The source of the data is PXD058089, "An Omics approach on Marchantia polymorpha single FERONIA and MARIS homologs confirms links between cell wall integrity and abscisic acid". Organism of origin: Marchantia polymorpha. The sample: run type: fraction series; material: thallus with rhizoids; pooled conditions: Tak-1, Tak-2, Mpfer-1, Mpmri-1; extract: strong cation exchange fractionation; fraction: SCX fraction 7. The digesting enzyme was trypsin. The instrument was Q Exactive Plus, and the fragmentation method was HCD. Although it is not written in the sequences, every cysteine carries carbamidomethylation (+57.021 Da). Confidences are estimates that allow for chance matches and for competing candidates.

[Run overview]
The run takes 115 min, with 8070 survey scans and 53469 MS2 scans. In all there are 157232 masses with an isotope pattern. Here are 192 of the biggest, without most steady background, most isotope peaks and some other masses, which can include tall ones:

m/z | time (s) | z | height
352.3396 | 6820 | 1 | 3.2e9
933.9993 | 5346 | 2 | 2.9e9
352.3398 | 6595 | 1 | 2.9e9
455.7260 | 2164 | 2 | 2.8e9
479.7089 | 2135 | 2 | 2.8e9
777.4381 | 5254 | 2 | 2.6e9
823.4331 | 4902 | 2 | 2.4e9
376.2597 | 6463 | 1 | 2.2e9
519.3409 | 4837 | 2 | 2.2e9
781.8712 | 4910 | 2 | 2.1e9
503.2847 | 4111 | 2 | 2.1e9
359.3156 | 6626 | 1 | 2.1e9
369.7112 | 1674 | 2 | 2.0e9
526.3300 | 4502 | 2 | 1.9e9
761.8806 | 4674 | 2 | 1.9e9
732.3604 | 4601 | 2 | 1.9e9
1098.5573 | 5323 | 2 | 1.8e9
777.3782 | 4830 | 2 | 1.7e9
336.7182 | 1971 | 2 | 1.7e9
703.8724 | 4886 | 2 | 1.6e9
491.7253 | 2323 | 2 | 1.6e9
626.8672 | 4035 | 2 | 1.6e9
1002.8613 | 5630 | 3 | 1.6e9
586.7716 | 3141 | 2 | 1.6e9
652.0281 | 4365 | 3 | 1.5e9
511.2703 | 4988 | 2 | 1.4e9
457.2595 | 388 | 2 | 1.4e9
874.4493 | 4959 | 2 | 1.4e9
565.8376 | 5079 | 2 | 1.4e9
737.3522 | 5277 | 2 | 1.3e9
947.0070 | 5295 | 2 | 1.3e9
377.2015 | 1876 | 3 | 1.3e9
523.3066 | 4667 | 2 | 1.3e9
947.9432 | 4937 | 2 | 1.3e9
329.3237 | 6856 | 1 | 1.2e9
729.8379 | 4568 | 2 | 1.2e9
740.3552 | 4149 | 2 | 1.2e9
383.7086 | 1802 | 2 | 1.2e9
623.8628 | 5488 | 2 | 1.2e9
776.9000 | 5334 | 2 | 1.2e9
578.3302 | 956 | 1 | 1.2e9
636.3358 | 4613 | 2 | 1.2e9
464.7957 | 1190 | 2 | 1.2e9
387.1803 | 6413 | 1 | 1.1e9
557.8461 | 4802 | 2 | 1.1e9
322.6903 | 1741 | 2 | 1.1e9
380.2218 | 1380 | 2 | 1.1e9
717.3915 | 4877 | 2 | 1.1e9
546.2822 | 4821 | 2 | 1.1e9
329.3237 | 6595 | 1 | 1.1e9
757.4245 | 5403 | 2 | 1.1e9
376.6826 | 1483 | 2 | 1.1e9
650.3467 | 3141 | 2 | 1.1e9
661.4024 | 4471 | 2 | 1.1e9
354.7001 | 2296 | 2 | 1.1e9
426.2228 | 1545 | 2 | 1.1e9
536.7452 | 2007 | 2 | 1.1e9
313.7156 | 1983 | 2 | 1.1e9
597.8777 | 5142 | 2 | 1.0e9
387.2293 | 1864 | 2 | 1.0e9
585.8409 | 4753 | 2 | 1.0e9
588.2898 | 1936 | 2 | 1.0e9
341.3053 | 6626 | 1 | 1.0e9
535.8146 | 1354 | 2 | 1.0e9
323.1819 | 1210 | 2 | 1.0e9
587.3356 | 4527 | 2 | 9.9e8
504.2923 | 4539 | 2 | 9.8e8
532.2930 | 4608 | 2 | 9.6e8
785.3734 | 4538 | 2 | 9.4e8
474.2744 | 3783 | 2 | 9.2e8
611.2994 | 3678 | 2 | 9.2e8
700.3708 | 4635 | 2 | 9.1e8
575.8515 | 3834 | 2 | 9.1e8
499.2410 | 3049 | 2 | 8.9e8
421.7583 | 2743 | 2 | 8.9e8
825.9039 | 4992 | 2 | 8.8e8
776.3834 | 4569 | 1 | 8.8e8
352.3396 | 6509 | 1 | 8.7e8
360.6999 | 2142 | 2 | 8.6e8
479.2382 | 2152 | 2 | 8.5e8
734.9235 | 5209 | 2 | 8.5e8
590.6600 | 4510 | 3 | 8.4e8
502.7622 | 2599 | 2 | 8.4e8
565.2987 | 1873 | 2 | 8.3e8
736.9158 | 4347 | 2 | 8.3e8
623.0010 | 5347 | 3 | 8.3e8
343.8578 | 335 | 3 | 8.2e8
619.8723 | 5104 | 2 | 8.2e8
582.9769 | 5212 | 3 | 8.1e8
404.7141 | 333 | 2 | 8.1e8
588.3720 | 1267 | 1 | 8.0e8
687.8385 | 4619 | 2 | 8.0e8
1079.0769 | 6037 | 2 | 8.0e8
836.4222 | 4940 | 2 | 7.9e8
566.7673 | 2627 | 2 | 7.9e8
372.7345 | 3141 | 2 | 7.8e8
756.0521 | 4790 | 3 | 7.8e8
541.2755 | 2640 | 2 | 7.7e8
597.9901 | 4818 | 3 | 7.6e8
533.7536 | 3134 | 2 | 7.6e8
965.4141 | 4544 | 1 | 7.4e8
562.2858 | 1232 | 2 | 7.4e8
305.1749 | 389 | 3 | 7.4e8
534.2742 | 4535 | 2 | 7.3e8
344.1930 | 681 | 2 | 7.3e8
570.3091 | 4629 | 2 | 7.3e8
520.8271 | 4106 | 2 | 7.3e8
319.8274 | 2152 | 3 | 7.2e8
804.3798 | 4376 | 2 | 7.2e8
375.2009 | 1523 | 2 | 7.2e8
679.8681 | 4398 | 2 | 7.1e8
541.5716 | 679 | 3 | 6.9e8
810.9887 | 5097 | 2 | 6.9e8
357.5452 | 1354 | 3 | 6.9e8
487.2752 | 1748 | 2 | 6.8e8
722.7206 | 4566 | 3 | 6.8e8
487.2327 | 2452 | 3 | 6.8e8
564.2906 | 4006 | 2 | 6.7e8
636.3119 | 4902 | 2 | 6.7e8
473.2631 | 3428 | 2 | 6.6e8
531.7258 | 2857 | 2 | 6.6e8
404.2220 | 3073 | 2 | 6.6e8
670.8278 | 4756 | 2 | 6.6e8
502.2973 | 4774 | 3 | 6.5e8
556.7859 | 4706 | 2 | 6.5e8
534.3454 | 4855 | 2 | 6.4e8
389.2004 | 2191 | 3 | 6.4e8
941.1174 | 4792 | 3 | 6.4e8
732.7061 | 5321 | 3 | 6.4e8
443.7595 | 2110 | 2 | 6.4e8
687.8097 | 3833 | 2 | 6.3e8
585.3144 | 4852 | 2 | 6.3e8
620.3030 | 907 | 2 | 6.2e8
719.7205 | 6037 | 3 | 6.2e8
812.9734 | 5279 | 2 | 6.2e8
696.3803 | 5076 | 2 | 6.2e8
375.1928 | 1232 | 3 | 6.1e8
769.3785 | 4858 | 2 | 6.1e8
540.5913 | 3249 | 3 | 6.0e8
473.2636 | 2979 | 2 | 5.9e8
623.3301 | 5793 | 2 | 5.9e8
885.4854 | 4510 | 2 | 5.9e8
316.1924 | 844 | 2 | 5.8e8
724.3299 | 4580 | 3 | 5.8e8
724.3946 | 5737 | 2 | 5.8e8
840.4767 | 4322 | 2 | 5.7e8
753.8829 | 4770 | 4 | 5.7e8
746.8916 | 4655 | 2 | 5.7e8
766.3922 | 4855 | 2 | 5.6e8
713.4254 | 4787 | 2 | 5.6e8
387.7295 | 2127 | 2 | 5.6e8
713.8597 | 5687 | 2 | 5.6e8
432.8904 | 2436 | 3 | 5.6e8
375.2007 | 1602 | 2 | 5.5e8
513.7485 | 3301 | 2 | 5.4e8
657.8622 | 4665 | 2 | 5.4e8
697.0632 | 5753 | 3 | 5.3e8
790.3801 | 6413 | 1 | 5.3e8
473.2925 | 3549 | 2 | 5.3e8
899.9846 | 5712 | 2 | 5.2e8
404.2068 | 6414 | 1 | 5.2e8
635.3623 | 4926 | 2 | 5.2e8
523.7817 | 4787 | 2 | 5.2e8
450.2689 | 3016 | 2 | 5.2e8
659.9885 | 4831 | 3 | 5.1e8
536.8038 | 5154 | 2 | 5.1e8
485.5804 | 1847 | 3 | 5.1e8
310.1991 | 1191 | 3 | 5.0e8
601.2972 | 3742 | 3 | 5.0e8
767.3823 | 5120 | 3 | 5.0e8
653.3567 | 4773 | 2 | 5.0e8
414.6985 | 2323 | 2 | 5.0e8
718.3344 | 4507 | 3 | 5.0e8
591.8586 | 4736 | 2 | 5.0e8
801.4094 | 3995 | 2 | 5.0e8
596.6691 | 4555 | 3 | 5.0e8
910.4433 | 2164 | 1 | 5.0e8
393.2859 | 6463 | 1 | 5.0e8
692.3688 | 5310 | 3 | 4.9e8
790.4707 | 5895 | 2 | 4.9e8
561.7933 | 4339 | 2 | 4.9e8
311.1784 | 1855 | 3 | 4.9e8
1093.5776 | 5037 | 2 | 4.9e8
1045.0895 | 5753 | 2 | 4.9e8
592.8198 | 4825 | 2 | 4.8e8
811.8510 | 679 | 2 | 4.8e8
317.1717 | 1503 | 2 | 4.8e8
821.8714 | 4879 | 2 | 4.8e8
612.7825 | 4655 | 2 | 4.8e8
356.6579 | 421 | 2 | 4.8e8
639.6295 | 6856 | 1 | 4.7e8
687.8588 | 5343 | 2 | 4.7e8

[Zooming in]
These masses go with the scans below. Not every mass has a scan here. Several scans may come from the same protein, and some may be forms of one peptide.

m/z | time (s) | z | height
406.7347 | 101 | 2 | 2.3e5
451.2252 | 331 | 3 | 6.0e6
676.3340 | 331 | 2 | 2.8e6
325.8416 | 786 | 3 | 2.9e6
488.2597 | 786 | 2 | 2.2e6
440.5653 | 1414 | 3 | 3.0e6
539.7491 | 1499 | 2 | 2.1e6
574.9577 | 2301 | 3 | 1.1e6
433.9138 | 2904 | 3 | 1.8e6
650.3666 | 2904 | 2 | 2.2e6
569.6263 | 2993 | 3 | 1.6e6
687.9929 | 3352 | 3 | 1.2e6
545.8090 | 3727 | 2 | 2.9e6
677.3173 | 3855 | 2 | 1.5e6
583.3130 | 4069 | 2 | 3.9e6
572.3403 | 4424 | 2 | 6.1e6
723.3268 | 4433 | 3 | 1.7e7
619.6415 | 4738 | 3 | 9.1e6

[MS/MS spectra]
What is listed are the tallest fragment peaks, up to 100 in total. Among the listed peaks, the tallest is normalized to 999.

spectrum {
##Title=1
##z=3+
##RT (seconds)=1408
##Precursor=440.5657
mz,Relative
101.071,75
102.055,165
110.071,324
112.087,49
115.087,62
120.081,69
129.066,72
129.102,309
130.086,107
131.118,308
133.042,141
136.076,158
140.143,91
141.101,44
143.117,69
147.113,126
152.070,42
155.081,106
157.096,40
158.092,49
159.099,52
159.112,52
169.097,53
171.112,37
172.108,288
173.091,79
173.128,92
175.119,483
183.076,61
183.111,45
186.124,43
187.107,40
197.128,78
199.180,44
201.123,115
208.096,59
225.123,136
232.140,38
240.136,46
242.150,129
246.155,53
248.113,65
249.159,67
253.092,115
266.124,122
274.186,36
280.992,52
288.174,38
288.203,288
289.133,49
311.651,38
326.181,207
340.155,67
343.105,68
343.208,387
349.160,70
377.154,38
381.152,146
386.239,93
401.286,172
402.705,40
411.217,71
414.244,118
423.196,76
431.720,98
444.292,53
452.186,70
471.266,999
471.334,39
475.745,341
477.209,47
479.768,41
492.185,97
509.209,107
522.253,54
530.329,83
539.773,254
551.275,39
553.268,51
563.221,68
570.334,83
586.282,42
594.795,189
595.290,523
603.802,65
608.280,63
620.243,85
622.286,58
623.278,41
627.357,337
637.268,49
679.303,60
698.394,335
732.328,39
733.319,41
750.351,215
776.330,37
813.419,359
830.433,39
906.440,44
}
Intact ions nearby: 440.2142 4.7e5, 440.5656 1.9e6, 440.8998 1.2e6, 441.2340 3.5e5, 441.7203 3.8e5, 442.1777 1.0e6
Candidate sequences:
#1 LQGAHDAGVGAPAR, very high
Marked peaks:
471.266: y5
595.290: y13-NH3++
175.119: y1
343.208: y3
813.419: y9
475.745: y10++
627.357: y7
698.394: y8
110.071: imm(H)
129.102: int(GV-CO)
172.108: y3++
539.773: y12++
750.351: b8
326.181: y3-NH3
594.795: y13-H2O++
381.152: int(GAHD)
225.123: b2-NH3
242.150: b2
266.124: int(GAH)
414.244: y4
253.092: int(HD)
570.334: y6
101.071: imm(Q)
129.066: int(GA)
603.802: y13++
169.097: int(AP)
246.155: y2
158.092: y1-NH3
112.087: imm(R-NH3)
240.136: int(APA)
906.440: b10
141.101: int(AP-CO)
733.319: b8-NH3
157.096: int(GV)
311.651: b6++

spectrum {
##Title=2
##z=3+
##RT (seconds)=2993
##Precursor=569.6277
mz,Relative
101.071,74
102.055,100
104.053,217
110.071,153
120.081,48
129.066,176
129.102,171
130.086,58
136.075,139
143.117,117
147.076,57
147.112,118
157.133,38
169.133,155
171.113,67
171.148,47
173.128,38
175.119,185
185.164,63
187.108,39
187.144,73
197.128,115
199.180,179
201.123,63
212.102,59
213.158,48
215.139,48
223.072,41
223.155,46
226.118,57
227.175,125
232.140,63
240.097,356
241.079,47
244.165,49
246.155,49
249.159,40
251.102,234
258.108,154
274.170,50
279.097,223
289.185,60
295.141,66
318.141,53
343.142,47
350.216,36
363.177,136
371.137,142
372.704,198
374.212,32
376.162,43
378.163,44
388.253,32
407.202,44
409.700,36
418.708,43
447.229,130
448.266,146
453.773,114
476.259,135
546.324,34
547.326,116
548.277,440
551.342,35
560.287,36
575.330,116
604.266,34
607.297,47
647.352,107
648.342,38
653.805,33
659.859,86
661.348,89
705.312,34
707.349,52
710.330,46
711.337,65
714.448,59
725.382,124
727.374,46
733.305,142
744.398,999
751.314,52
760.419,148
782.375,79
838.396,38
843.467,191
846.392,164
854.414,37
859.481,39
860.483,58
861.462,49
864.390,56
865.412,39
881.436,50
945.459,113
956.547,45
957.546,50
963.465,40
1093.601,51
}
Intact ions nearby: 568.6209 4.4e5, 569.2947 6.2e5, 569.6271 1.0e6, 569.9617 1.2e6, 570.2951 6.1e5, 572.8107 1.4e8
Candidate sequences:
#1 EQMPQHIVPVTSQGR, very high
Marked peaks:
744.398: y7
548.277: y5
240.097: b2-H2O
104.053: imm(M)
372.704: y7++
843.467: y8
175.119: y1
846.392: b7-H2O
169.133: int(VP-CO)
258.108: b2
110.071: imm(H)
371.137: b3-H2O
733.305: b6-H2O
363.177: int(PQH)
476.259: int(PQHI)
447.229: y4
725.382: y13++
575.330: int(PQHIV)
197.128: int(VP)
945.459: b8-H2O
647.352: y6
102.055: a1
659.859: y12++
101.071: imm(Q)
201.123: int(VT)
232.140: y2
185.164: int(IV-CO)
226.118: int(PQ)
864.390: b7
751.314: b6
1093.601: y10
957.546: y9 isotope
213.158: int(IV)
241.079: b2-NH3
727.374: y7-NH3
956.547: y9
376.162: b6++
963.465: b8
173.128: int(VT-CO)
350.216: int(HIV)

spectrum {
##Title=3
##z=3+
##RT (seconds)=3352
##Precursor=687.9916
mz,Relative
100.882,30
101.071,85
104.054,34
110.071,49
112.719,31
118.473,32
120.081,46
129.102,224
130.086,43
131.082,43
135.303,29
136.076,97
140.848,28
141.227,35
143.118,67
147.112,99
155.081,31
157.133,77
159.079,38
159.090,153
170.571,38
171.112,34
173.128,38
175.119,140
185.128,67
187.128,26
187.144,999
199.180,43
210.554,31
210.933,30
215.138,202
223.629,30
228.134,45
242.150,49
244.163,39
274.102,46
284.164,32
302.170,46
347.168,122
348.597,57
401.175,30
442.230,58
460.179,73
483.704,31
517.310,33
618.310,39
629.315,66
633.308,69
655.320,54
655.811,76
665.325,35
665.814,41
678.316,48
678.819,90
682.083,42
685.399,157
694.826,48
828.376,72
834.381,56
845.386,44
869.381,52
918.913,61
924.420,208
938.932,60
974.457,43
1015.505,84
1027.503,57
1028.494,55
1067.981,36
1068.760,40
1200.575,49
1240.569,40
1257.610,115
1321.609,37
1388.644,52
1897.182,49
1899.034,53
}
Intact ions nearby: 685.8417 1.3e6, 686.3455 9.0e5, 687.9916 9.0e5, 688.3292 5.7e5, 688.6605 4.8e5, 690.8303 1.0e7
Candidate sequences:
#1 TISADWMGNASNEPAAGNKK, very high
Marked peaks:
187.144: a2
129.102: y1-H2O
924.420: y18++
215.138: b2
685.399: y7
159.090: imm(W)
1257.610: y13
147.112: y1
1015.505: y10
460.179: int(SADW)
629.315: y13++
1388.644: y14
1200.575: y12
694.826: y14++
302.170: b3
274.102: int(SAD)
845.386: y16++
130.086: y1-NH3
1240.569: y13-NH3
104.054: imm(M)
517.310: y5
284.164: b3-H2O

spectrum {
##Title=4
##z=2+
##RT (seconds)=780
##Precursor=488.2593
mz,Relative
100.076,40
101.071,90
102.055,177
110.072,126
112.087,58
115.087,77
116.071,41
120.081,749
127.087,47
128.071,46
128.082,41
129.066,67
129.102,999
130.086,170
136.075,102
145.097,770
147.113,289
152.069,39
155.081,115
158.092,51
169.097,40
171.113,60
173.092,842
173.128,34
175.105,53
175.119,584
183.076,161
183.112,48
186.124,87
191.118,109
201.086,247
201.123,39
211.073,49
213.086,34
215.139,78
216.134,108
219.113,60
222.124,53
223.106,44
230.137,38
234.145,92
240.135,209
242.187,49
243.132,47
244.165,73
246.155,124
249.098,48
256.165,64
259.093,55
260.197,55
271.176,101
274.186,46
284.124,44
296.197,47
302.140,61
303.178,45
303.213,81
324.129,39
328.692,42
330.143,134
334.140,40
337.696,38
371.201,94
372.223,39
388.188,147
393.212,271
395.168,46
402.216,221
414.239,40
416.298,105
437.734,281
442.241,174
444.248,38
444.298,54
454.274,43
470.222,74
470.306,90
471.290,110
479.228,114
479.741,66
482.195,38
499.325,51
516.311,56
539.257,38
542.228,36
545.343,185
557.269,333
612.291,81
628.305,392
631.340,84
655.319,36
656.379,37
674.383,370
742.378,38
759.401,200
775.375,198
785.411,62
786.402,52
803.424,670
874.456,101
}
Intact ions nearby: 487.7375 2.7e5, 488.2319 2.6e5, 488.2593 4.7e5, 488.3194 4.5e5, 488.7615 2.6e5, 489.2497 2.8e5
Candidate sequences:
#1 TAEEELKR, very high
Marked peaks:
173.092: b2
145.097: a2
803.424: y6
175.119: y1
674.383: y5
437.734: y7++
393.212: y6-H2O++
402.216: y6++
545.343: y4
102.055: imm(E)
155.081: b2-H2O
416.298: y3
874.456: y7
303.213: y2
479.741: parent-NH3++
785.411: y6-H2O
112.087: imm(R-NH3)
786.402: y6-NH3
158.092: y1-NH3
284.124: b3-H2O
328.692: y5-H2O++
337.696: y5++

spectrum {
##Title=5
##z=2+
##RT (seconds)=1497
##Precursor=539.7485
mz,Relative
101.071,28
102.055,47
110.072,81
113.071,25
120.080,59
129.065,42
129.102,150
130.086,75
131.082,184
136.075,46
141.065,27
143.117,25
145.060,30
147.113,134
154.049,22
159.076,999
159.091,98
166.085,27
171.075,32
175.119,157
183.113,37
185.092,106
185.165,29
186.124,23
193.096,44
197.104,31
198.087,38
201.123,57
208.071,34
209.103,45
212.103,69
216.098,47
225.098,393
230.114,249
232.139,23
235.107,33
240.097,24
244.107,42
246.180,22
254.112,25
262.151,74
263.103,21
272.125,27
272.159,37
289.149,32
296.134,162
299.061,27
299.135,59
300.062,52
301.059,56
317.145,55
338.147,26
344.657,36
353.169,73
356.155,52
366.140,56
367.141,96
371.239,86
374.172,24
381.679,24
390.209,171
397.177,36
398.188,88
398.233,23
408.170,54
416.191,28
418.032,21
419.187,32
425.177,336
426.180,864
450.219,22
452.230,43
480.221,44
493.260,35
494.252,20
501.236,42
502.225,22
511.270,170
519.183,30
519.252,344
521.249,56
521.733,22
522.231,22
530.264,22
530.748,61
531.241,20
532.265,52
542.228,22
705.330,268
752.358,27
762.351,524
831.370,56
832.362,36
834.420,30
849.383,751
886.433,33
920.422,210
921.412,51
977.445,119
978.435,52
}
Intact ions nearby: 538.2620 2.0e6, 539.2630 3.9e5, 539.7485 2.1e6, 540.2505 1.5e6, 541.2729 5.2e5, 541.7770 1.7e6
Candidate sequences:
#1 TGASGWEQSR, very high
Marked peaks:
159.076: b2
849.383: y7
762.351: y6
519.252: y4
705.330: y5
230.114: b3
920.422: y8
131.082: a2
390.209: y3
175.119: y1
977.445: y9
159.091: imm(W)
262.151: y2
353.169: y5++
212.103: b3-H2O
530.748: parent-H2O++
299.135: b4-H2O
831.370: y7-H2O
317.145: b4
356.155: b5-H2O
216.098: int(QS)
102.055: imm(E)
480.221: y9-H2O++
501.236: y4-H2O
244.107: int(GW)
129.065: int(GA)
198.087: int(QS-H2O)
832.362: y7-NH3
344.657: y5-NH3++
289.149: a4
145.060: int(SG)
101.071: imm(Q)
416.191: y7-H2O++
141.065: b2-H2O
381.679: y6++
502.225: y4-NH3
531.241: parent-NH3++

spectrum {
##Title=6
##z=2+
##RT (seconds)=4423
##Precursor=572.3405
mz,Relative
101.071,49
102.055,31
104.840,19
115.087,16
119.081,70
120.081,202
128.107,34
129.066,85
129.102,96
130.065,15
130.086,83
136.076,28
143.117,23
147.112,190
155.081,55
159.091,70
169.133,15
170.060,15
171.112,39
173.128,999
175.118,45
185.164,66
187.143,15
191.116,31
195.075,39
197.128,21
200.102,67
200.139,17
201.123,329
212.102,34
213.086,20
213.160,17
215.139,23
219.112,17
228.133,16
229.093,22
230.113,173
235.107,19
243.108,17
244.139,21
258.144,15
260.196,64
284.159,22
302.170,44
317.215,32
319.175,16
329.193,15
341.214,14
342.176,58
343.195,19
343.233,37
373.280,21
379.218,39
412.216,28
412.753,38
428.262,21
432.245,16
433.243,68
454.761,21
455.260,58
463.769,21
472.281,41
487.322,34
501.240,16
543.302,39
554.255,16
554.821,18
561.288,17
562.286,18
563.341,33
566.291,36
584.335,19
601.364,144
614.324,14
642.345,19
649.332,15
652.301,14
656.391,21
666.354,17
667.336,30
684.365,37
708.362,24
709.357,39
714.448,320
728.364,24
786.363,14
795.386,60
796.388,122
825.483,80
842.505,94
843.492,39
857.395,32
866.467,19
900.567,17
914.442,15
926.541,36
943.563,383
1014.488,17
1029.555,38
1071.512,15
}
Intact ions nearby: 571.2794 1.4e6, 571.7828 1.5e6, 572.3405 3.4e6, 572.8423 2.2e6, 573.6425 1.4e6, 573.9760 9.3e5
Candidate sequences:
#1 SITQLNNLIK, very high
Marked peaks:
173.128: a2
943.563: y8
201.123: b2
714.448: y6
147.112: y1
230.113: int(TQ)
601.364: y5
129.102: y1-H2O
842.505: y7
130.086: y1-NH3
825.483: y7-NH3
260.196: y2
342.176: int(LNN)
455.260: int(LNNL)
101.071: imm(Q)
302.170: b3
472.281: y8++
212.102: int(TQ-H2O)
487.322: y4
412.216: b4-H2O
215.139: int(IT)
229.093: int(NN)
284.159: b3-H2O
197.128: int(IT-H2O)
463.769: y8-NH3++
373.280: y3
584.335: y5-NH3
866.467: b8-H2O
343.195: int(ITQ)
200.139: int(LN-CO)
228.133: int(LN)
187.143: int(IT-CO)
341.214: int(NLI)

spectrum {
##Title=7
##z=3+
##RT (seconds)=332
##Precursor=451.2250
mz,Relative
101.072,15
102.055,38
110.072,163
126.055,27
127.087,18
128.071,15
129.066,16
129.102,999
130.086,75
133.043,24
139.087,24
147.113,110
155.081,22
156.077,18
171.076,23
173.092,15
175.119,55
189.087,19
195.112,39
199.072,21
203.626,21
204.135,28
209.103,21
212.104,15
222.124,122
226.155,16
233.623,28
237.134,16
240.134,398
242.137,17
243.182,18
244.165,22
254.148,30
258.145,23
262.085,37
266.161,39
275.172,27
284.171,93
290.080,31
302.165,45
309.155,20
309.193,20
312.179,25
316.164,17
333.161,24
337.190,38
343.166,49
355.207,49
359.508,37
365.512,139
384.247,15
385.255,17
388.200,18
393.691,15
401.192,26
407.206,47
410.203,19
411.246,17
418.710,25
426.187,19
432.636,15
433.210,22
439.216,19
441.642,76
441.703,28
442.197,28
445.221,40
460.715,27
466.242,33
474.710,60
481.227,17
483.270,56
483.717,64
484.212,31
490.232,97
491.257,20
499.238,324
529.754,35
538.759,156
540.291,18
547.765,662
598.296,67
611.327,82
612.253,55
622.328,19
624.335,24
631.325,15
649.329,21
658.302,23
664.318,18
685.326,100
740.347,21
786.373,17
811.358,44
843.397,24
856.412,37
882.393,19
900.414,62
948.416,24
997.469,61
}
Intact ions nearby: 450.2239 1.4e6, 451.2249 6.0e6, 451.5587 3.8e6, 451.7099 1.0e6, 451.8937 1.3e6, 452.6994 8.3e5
Candidate sequences:
#1 EKPPGGTSDQAHK, very high
Marked peaks:
129.102: y1-H2O
547.765: y11++
240.134: b2-H2O
499.238: b10++
110.072: imm(H)
538.759: y11-H2O++
365.512: y11+++
147.113: y1
685.326: y6
490.232: b10-H2O++
284.171: y2
130.086: y1-NH3
598.296: y5
900.414: y9
997.469: b10
483.270: y4
343.166: y6++
355.207: y3
445.221: parent-H2O+++
195.112: int(PP)
266.161: y2-H2O
102.055: a1
337.190: b3-H2O
466.242: y4-NH3
233.623: y4-NH3++
441.703: y9-H2O++
442.197: y9-NH3++
333.161: y10+++
843.397: y8
171.076: int(TS-H2O)
258.145: b2
155.081: int(PG)
649.329: b7-H2O
209.103: int(AH)
309.155: int(PPGG)
491.257: b5-H2O
410.203: int(PPGGT)
189.087: int(TS)
127.087: int(PG-CO)
242.137: y4++
786.373: y7
226.155: int(KP)
212.104: int(PGG)
101.072: imm(Q)
393.691: y7++

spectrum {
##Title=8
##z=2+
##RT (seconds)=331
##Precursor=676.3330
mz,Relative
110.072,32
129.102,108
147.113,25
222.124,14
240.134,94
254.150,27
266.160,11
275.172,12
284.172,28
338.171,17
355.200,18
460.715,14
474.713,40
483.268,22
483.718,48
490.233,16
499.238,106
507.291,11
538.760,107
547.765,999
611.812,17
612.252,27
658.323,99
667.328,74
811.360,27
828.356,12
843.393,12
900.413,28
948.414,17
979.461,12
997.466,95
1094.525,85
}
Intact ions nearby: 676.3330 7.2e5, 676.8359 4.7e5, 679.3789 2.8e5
The same neutral mass as scan 7, in a different charge state and at about the same time. Recurring here: scan 7's b10, b10++, y1, y2, y4, y8, y9 and y11++.
Candidate sequences:
#1 EKPPGGTSDQAHK, very high
Marked peaks:
547.765: y11++
129.102: y1-H2O
538.760: y11-H2O++
499.238: b10++
997.466: b10
240.134: b2-H2O
1094.525: y11
110.072: imm(H)
900.413: y9
284.172: y2
147.113: y1
483.268: y4
355.200: b3
611.812: y12++
338.171: b3-NH3
490.233: b10-H2O++
979.461: b10-H2O
843.393: y8
266.160: y2-H2O

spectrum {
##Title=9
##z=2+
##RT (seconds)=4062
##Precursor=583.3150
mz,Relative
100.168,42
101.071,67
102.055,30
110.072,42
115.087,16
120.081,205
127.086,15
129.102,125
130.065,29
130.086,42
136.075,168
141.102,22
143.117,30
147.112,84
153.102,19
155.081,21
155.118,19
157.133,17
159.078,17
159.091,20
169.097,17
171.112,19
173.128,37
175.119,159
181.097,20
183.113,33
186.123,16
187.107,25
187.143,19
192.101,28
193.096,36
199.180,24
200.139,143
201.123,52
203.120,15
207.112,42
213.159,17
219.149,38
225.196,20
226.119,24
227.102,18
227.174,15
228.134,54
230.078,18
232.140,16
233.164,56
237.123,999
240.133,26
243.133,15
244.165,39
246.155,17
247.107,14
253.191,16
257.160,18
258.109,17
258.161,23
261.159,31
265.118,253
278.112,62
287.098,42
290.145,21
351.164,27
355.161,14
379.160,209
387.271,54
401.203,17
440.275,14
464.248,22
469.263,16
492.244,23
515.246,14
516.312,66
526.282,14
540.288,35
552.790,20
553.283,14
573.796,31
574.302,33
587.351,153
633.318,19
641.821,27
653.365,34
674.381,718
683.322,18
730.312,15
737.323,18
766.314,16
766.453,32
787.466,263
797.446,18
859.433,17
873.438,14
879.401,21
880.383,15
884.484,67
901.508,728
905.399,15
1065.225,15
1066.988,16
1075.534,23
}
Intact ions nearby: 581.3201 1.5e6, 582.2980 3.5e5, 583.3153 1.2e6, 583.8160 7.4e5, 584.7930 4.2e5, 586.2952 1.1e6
Candidate sequences:
#1 TYNISAELVR, very high
Marked peaks:
237.123: a2
901.508: y8
674.381: y6
787.466: y7
265.118: b2
379.160: b3
136.075: imm(Y)
175.119: y1
587.351: y5
200.139: int(NI-CO)
884.484: y8-NH3
516.312: y4
278.112: int(YN)
228.134: int(NI)
387.271: y3
201.123: int(IS)
173.128: int(IS-CO)
183.113: int(IS-H2O)
574.302: parent-H2O++
102.055: imm(E)
351.164: a3
492.244: b4
464.248: a4
257.160: y2-NH3
213.159: int(LV)
401.203: int(ISAE)
159.078: int(SA)
243.133: int(EL)
247.107: b2-H2O

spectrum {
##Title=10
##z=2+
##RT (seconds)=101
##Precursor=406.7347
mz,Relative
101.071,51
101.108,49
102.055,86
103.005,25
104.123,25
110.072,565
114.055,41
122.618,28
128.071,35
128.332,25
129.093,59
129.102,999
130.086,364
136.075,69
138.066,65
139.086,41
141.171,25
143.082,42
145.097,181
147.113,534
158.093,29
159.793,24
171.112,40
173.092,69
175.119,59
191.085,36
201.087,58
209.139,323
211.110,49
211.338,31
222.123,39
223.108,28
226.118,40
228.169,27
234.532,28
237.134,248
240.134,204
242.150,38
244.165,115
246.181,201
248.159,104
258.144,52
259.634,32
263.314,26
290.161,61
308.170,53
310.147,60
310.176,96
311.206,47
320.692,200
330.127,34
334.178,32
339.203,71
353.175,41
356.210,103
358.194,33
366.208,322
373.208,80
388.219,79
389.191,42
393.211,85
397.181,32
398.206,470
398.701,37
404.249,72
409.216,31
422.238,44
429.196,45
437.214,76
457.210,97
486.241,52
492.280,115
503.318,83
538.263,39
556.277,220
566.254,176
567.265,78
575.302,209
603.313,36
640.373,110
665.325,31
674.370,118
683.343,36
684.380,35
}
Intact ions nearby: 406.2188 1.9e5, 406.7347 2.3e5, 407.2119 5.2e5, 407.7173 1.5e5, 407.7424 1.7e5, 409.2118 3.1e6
Candidate sequences:
#1 TAHVASVK, very high
Marked peaks:
129.102: y1-H2O
110.072: imm(H)
147.113: y1
130.086: y1-NH3
240.134: int(VAS-H2O)
246.181: y2
320.692: y6++
145.097: a2
640.373: y6
356.210: y7++
503.318: y5
404.249: y4
173.092: b2
310.147: b3
308.170: int(AHV)
258.144: int(VAS)
101.108: imm(K)
409.216: b4
228.169: y2-H2O

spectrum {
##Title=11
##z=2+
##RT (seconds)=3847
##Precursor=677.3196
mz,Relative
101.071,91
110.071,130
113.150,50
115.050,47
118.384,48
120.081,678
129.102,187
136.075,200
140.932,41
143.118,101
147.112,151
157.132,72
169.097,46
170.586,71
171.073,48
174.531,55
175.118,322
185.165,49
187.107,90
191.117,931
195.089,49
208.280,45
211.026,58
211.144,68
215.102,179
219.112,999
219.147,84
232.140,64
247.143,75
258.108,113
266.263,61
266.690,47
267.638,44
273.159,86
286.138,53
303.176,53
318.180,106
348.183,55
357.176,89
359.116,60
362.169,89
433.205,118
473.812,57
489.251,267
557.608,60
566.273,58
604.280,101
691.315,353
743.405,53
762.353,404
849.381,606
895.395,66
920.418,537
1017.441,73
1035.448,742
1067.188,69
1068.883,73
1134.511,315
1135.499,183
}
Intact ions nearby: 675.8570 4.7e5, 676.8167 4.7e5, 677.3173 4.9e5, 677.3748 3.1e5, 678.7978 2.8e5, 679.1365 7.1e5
Candidate sequences:
#1 AFVDASASDWQR picked at isotope +1, very high
Marked peaks:
219.112: b2
191.117: a2
1035.448: y9
120.081: imm(F)
849.381: y7
920.418: y8
762.353: y6
691.315: y5
175.118: y1
1134.511: y10
489.251: y3
215.102: int(VD)
433.205: b4
318.180: b3
604.280: y4
101.071: imm(Q)
187.107: int(VD-CO)
362.169: int(FVD)
219.147: int(FV-CO)
247.143: int(FV)
1017.441: y9-H2O
303.176: y2
286.138: int(VDA)

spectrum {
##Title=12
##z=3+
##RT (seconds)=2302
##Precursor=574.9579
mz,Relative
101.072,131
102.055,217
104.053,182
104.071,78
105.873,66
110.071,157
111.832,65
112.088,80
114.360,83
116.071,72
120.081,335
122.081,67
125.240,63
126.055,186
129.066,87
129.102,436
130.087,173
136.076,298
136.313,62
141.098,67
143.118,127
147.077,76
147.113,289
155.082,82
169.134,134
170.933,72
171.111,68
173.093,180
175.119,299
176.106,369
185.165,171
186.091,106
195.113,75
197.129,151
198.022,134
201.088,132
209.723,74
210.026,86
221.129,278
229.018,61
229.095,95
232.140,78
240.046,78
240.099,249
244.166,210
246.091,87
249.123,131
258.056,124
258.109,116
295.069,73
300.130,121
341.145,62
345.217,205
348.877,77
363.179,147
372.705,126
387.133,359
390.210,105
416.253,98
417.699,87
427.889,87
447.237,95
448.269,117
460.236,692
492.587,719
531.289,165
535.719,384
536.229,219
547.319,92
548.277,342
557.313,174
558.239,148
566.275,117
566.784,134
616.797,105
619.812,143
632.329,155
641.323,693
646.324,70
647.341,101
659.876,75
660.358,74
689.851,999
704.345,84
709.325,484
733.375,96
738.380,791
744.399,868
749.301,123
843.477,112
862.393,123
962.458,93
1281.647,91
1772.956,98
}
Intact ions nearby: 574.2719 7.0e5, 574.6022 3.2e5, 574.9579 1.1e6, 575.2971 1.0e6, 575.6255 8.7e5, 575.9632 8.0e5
Relative to scan 2, this peptide measures about 15.99 Da heavier. Recurring here: scan 2's y2, y4, y5, y6, y7, y7++, y8 and y12++. Shifted by that mass, divided by the ion's charge: that scan's y13++ to 733.375.
Candidate sequences:
#1 EQM[+15.9949]PQHIVPVTSQGR, very high
Marked peaks:
744.399: y7
387.133: b3-H2O
548.277: y5
175.119: y1
240.099: b2-H2O
102.055: a1
104.053: imm(M)
110.071: imm(H)
363.179: int(PQH)
101.072: imm(Q)
372.705: y7++
749.301: b6-H2O
862.393: b7-H2O
258.109: b2
843.477: y8
647.341: y6
733.375: y13++
447.237: y4
962.458: b8-NH3
547.319: y10++
112.088: imm(R-NH3)
232.140: y2
659.876: y12++
341.145: b3-CH4SO

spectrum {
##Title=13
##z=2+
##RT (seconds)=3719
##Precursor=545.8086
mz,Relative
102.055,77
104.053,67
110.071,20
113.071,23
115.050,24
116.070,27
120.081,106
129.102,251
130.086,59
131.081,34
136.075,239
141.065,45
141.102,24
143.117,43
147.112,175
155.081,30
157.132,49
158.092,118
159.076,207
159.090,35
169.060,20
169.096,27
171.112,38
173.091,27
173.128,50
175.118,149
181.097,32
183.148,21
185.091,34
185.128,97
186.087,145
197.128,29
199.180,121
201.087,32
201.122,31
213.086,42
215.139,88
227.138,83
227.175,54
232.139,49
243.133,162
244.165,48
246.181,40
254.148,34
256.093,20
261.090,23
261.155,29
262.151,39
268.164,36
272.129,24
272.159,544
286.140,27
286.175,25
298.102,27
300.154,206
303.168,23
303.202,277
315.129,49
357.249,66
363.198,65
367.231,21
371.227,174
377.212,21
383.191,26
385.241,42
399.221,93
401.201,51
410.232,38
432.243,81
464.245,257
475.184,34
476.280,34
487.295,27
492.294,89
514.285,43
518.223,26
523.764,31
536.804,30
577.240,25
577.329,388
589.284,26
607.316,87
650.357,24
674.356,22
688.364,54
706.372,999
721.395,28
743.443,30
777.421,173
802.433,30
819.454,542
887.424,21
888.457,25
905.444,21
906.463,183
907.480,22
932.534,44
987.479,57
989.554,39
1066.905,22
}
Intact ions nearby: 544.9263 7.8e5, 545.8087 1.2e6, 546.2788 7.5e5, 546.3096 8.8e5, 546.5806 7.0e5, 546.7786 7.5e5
Candidate sequences:
#1 TGLIEITTSR, very high
Marked peaks:
706.372: y6
272.159: b3
819.454: y7
577.329: y5
464.245: y4
159.076: b2
243.133: int(IE)
175.118: y1
199.180: int(LI-CO)
158.092: y1-NH3
215.139: int(IT)
102.055: imm(E)
357.249: a4
363.198: y3
227.175: int(LI)
688.364: y6-H2O
244.165: a3
141.065: b2-H2O
932.534: y8
514.285: b5
143.117: int(GL-CO)
385.241: b4
989.554: y9
262.151: y2
171.112: int(GL)
410.232: y7++
131.081: a2
254.148: b3-H2O
536.804: parent-H2O++
802.433: y7-NH3
197.128: int(IT-H2O)
367.231: b4-H2O

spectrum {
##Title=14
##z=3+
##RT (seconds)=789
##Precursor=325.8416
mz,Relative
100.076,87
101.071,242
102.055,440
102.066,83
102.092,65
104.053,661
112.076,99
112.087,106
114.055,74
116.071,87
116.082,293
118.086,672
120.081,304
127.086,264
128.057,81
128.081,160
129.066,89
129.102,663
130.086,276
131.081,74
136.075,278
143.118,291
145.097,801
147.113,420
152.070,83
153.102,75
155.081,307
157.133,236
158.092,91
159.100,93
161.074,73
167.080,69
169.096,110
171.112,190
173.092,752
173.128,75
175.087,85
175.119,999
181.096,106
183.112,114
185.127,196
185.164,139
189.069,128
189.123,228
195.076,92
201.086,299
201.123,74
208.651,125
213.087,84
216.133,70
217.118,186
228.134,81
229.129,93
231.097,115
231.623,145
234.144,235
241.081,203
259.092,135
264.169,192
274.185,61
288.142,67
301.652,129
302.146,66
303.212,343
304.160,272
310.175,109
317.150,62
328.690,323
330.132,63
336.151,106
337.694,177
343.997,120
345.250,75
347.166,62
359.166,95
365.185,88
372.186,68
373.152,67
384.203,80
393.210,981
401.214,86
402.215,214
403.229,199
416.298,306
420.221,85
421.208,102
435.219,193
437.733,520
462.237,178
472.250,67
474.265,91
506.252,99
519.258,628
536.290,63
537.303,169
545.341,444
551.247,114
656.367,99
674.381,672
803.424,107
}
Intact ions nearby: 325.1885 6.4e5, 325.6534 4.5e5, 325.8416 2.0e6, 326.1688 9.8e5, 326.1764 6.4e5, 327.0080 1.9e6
The same neutral mass as scan 4, at another charge and at about the same time. Shared peaks include scan 4's y2, y3, y4, y5, y5++, y6, y6++ and y7++.
Candidate sequences:
#1 TAEEELKR, very high
Marked peaks:
175.119: y1
393.210: y6-H2O++
145.097: a2
173.092: b2
674.381: y5
437.733: y7++
545.341: y4
102.055: imm(E)
303.212: y2
328.690: y5-H2O++
155.081: b2-H2O
416.298: y3
402.215: y6++
264.169: y4-H2O++
337.694: y5++
208.651: y3++
803.424: y6
112.087: imm(R-NH3)
656.367: y5-H2O
158.092: y1-NH3

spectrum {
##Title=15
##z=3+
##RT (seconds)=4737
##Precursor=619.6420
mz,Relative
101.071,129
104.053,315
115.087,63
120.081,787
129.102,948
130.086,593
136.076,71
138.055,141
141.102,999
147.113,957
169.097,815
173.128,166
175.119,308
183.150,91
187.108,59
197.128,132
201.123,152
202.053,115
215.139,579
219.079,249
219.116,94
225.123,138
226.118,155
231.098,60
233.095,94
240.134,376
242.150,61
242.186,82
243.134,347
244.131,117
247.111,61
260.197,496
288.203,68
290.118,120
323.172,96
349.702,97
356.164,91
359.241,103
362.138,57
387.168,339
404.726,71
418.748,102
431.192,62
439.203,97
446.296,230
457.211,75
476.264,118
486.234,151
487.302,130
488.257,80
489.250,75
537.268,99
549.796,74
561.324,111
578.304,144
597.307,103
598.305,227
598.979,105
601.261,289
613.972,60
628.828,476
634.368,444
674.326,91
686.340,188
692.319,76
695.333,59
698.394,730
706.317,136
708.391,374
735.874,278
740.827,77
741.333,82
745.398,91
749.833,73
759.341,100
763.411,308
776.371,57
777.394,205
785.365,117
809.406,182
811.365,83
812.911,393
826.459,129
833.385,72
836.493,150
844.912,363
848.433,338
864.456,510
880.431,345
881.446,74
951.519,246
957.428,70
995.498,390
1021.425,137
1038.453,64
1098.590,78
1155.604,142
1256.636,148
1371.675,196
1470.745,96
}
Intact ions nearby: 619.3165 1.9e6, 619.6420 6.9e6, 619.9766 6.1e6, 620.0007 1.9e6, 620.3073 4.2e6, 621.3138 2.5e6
Candidate sequences: no reliable match

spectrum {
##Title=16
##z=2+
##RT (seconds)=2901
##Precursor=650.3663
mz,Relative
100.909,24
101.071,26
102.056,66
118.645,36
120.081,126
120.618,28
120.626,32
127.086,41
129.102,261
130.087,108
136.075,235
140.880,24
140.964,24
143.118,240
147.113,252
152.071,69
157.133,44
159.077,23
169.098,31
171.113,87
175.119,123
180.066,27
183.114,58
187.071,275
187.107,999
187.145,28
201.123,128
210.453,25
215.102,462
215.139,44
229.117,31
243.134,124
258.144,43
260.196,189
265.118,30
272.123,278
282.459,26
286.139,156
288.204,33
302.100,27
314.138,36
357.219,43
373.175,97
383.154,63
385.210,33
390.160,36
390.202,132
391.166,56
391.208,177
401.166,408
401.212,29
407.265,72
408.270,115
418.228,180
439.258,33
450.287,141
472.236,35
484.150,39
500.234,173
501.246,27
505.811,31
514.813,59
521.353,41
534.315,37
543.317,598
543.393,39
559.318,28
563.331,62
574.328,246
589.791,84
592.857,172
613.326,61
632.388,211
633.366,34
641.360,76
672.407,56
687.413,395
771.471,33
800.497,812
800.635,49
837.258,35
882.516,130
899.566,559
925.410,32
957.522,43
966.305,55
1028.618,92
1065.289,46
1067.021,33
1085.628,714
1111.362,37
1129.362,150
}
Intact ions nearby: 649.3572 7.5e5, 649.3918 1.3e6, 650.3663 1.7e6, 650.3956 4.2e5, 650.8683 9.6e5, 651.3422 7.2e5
Candidate sequences:
#1 DVGEVIIRPSSK, very high
Marked peaks:
187.107: a2
800.497: y7
1085.628: y10
543.317: y10++
899.566: y8
215.102: b2
401.166: b4
687.413: y6
272.123: b3
187.071: int(GE)
129.102: y1-H2O
147.113: y1
574.328: y5
418.228: y4
500.234: b5
592.857: y11++
286.139: int(VGE)
450.287: y8++
201.123: int(EV-CO)
130.087: y1-NH3
641.360: parent-H2O++
102.056: imm(E)
383.154: b4-H2O
514.813: y9++
534.315: y10-H2O++
472.236: a5
385.210: int(VGEV)
229.117: int(EV)
159.077: int(GE-CO)

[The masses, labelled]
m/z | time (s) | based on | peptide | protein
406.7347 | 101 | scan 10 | TAHVASVK | Nudix hydrolase domain-containing protein (A0A176W185)
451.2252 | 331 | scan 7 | EKPPGGTSDQAHK | S1 motif domain-containing protein (A0A176VE59)
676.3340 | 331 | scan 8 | EKPPGGTSDQAHK | S1 motif domain-containing protein (A0A176VE59)
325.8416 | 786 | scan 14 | TAEEELKR | S1 motif domain-containing protein (A0A176VE59)
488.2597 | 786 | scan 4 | TAEEELKR | S1 motif domain-containing protein (A0A176VE59)
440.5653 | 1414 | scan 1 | LQGAHDAGVGAPAR | Nudix hydrolase domain-containing protein (A0A176W185)
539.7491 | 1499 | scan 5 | TGASGWEQSR | S1 motif domain-containing protein (A0A176VE59)
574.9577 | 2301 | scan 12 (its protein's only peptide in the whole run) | EQM[+15.9949]PQHIVPVTSQGR | DWNN domain-containing protein (A0A176VWV4) (rests on one peptide)
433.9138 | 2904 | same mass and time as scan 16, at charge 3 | DVGEVIIRPSSK | S1 motif domain-containing protein (A0A176VE59)
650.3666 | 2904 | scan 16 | DVGEVIIRPSSK | S1 motif domain-containing protein (A0A176VE59)
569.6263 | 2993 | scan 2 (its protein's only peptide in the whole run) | EQMPQHIVPVTSQGR | DWNN domain-containing protein (A0A176VWV4) (rests on one peptide)
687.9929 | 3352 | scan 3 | TISADWMGNASNEPAAGNKK | CYRIA/CYRIB Rac1 binding domain-containing protein (A0AAF6BDG3)
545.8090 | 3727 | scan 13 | TGLIEITTSR | CYRIA/CYRIB Rac1 binding domain-containing protein (A0AAF6BDG3)
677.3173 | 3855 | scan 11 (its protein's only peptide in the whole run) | AFVDASASDWQR picked at isotope +1 | DWNN domain-containing protein (A0A176VWV4) (rests on one peptide)
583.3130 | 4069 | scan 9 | TYNISAELVR | CYRIA/CYRIB Rac1 binding domain-containing protein (A0AAF6BDG3)
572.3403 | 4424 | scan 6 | SITQLNNLIK | CYRIA/CYRIB Rac1 binding domain-containing protein (A0AAF6BDG3)
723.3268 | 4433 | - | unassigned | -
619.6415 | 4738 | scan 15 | unassigned | -

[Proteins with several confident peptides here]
- Scans 1 and 10: 2 peptides of Nudix hydrolase domain-containing protein (AXG93_4324s1400, A0A176W185). These scans cover residues 275-288 and 380-387 of its 546 residues.
- Scans 2, 11 and 12: 2 peptides of DWNN domain-containing protein (AXG93_4620s1120, A0A176VWV4). These scans cover residues 154-165 and 487-501 of its 992 residues.
- Scans 3, 6, 9 and 13: 4 peptides of CYRIA/CYRIB Rac1 binding domain-containing protein (Mp_5g00460, A0AAF6BDG3). These scans cover residues 60-69, 477-496, 1082-1091 and 1171-1180 of its 1241 residues.
- Scans 4, 5, 7, 8, 14 and 16: 4 peptides of S1 motif domain-containing protein (AXG93_4448s1170, A0A176VE59). These scans cover residues 158-165, 1289-1300, 1721-1730 and 1869-1881 of its 2094 residues.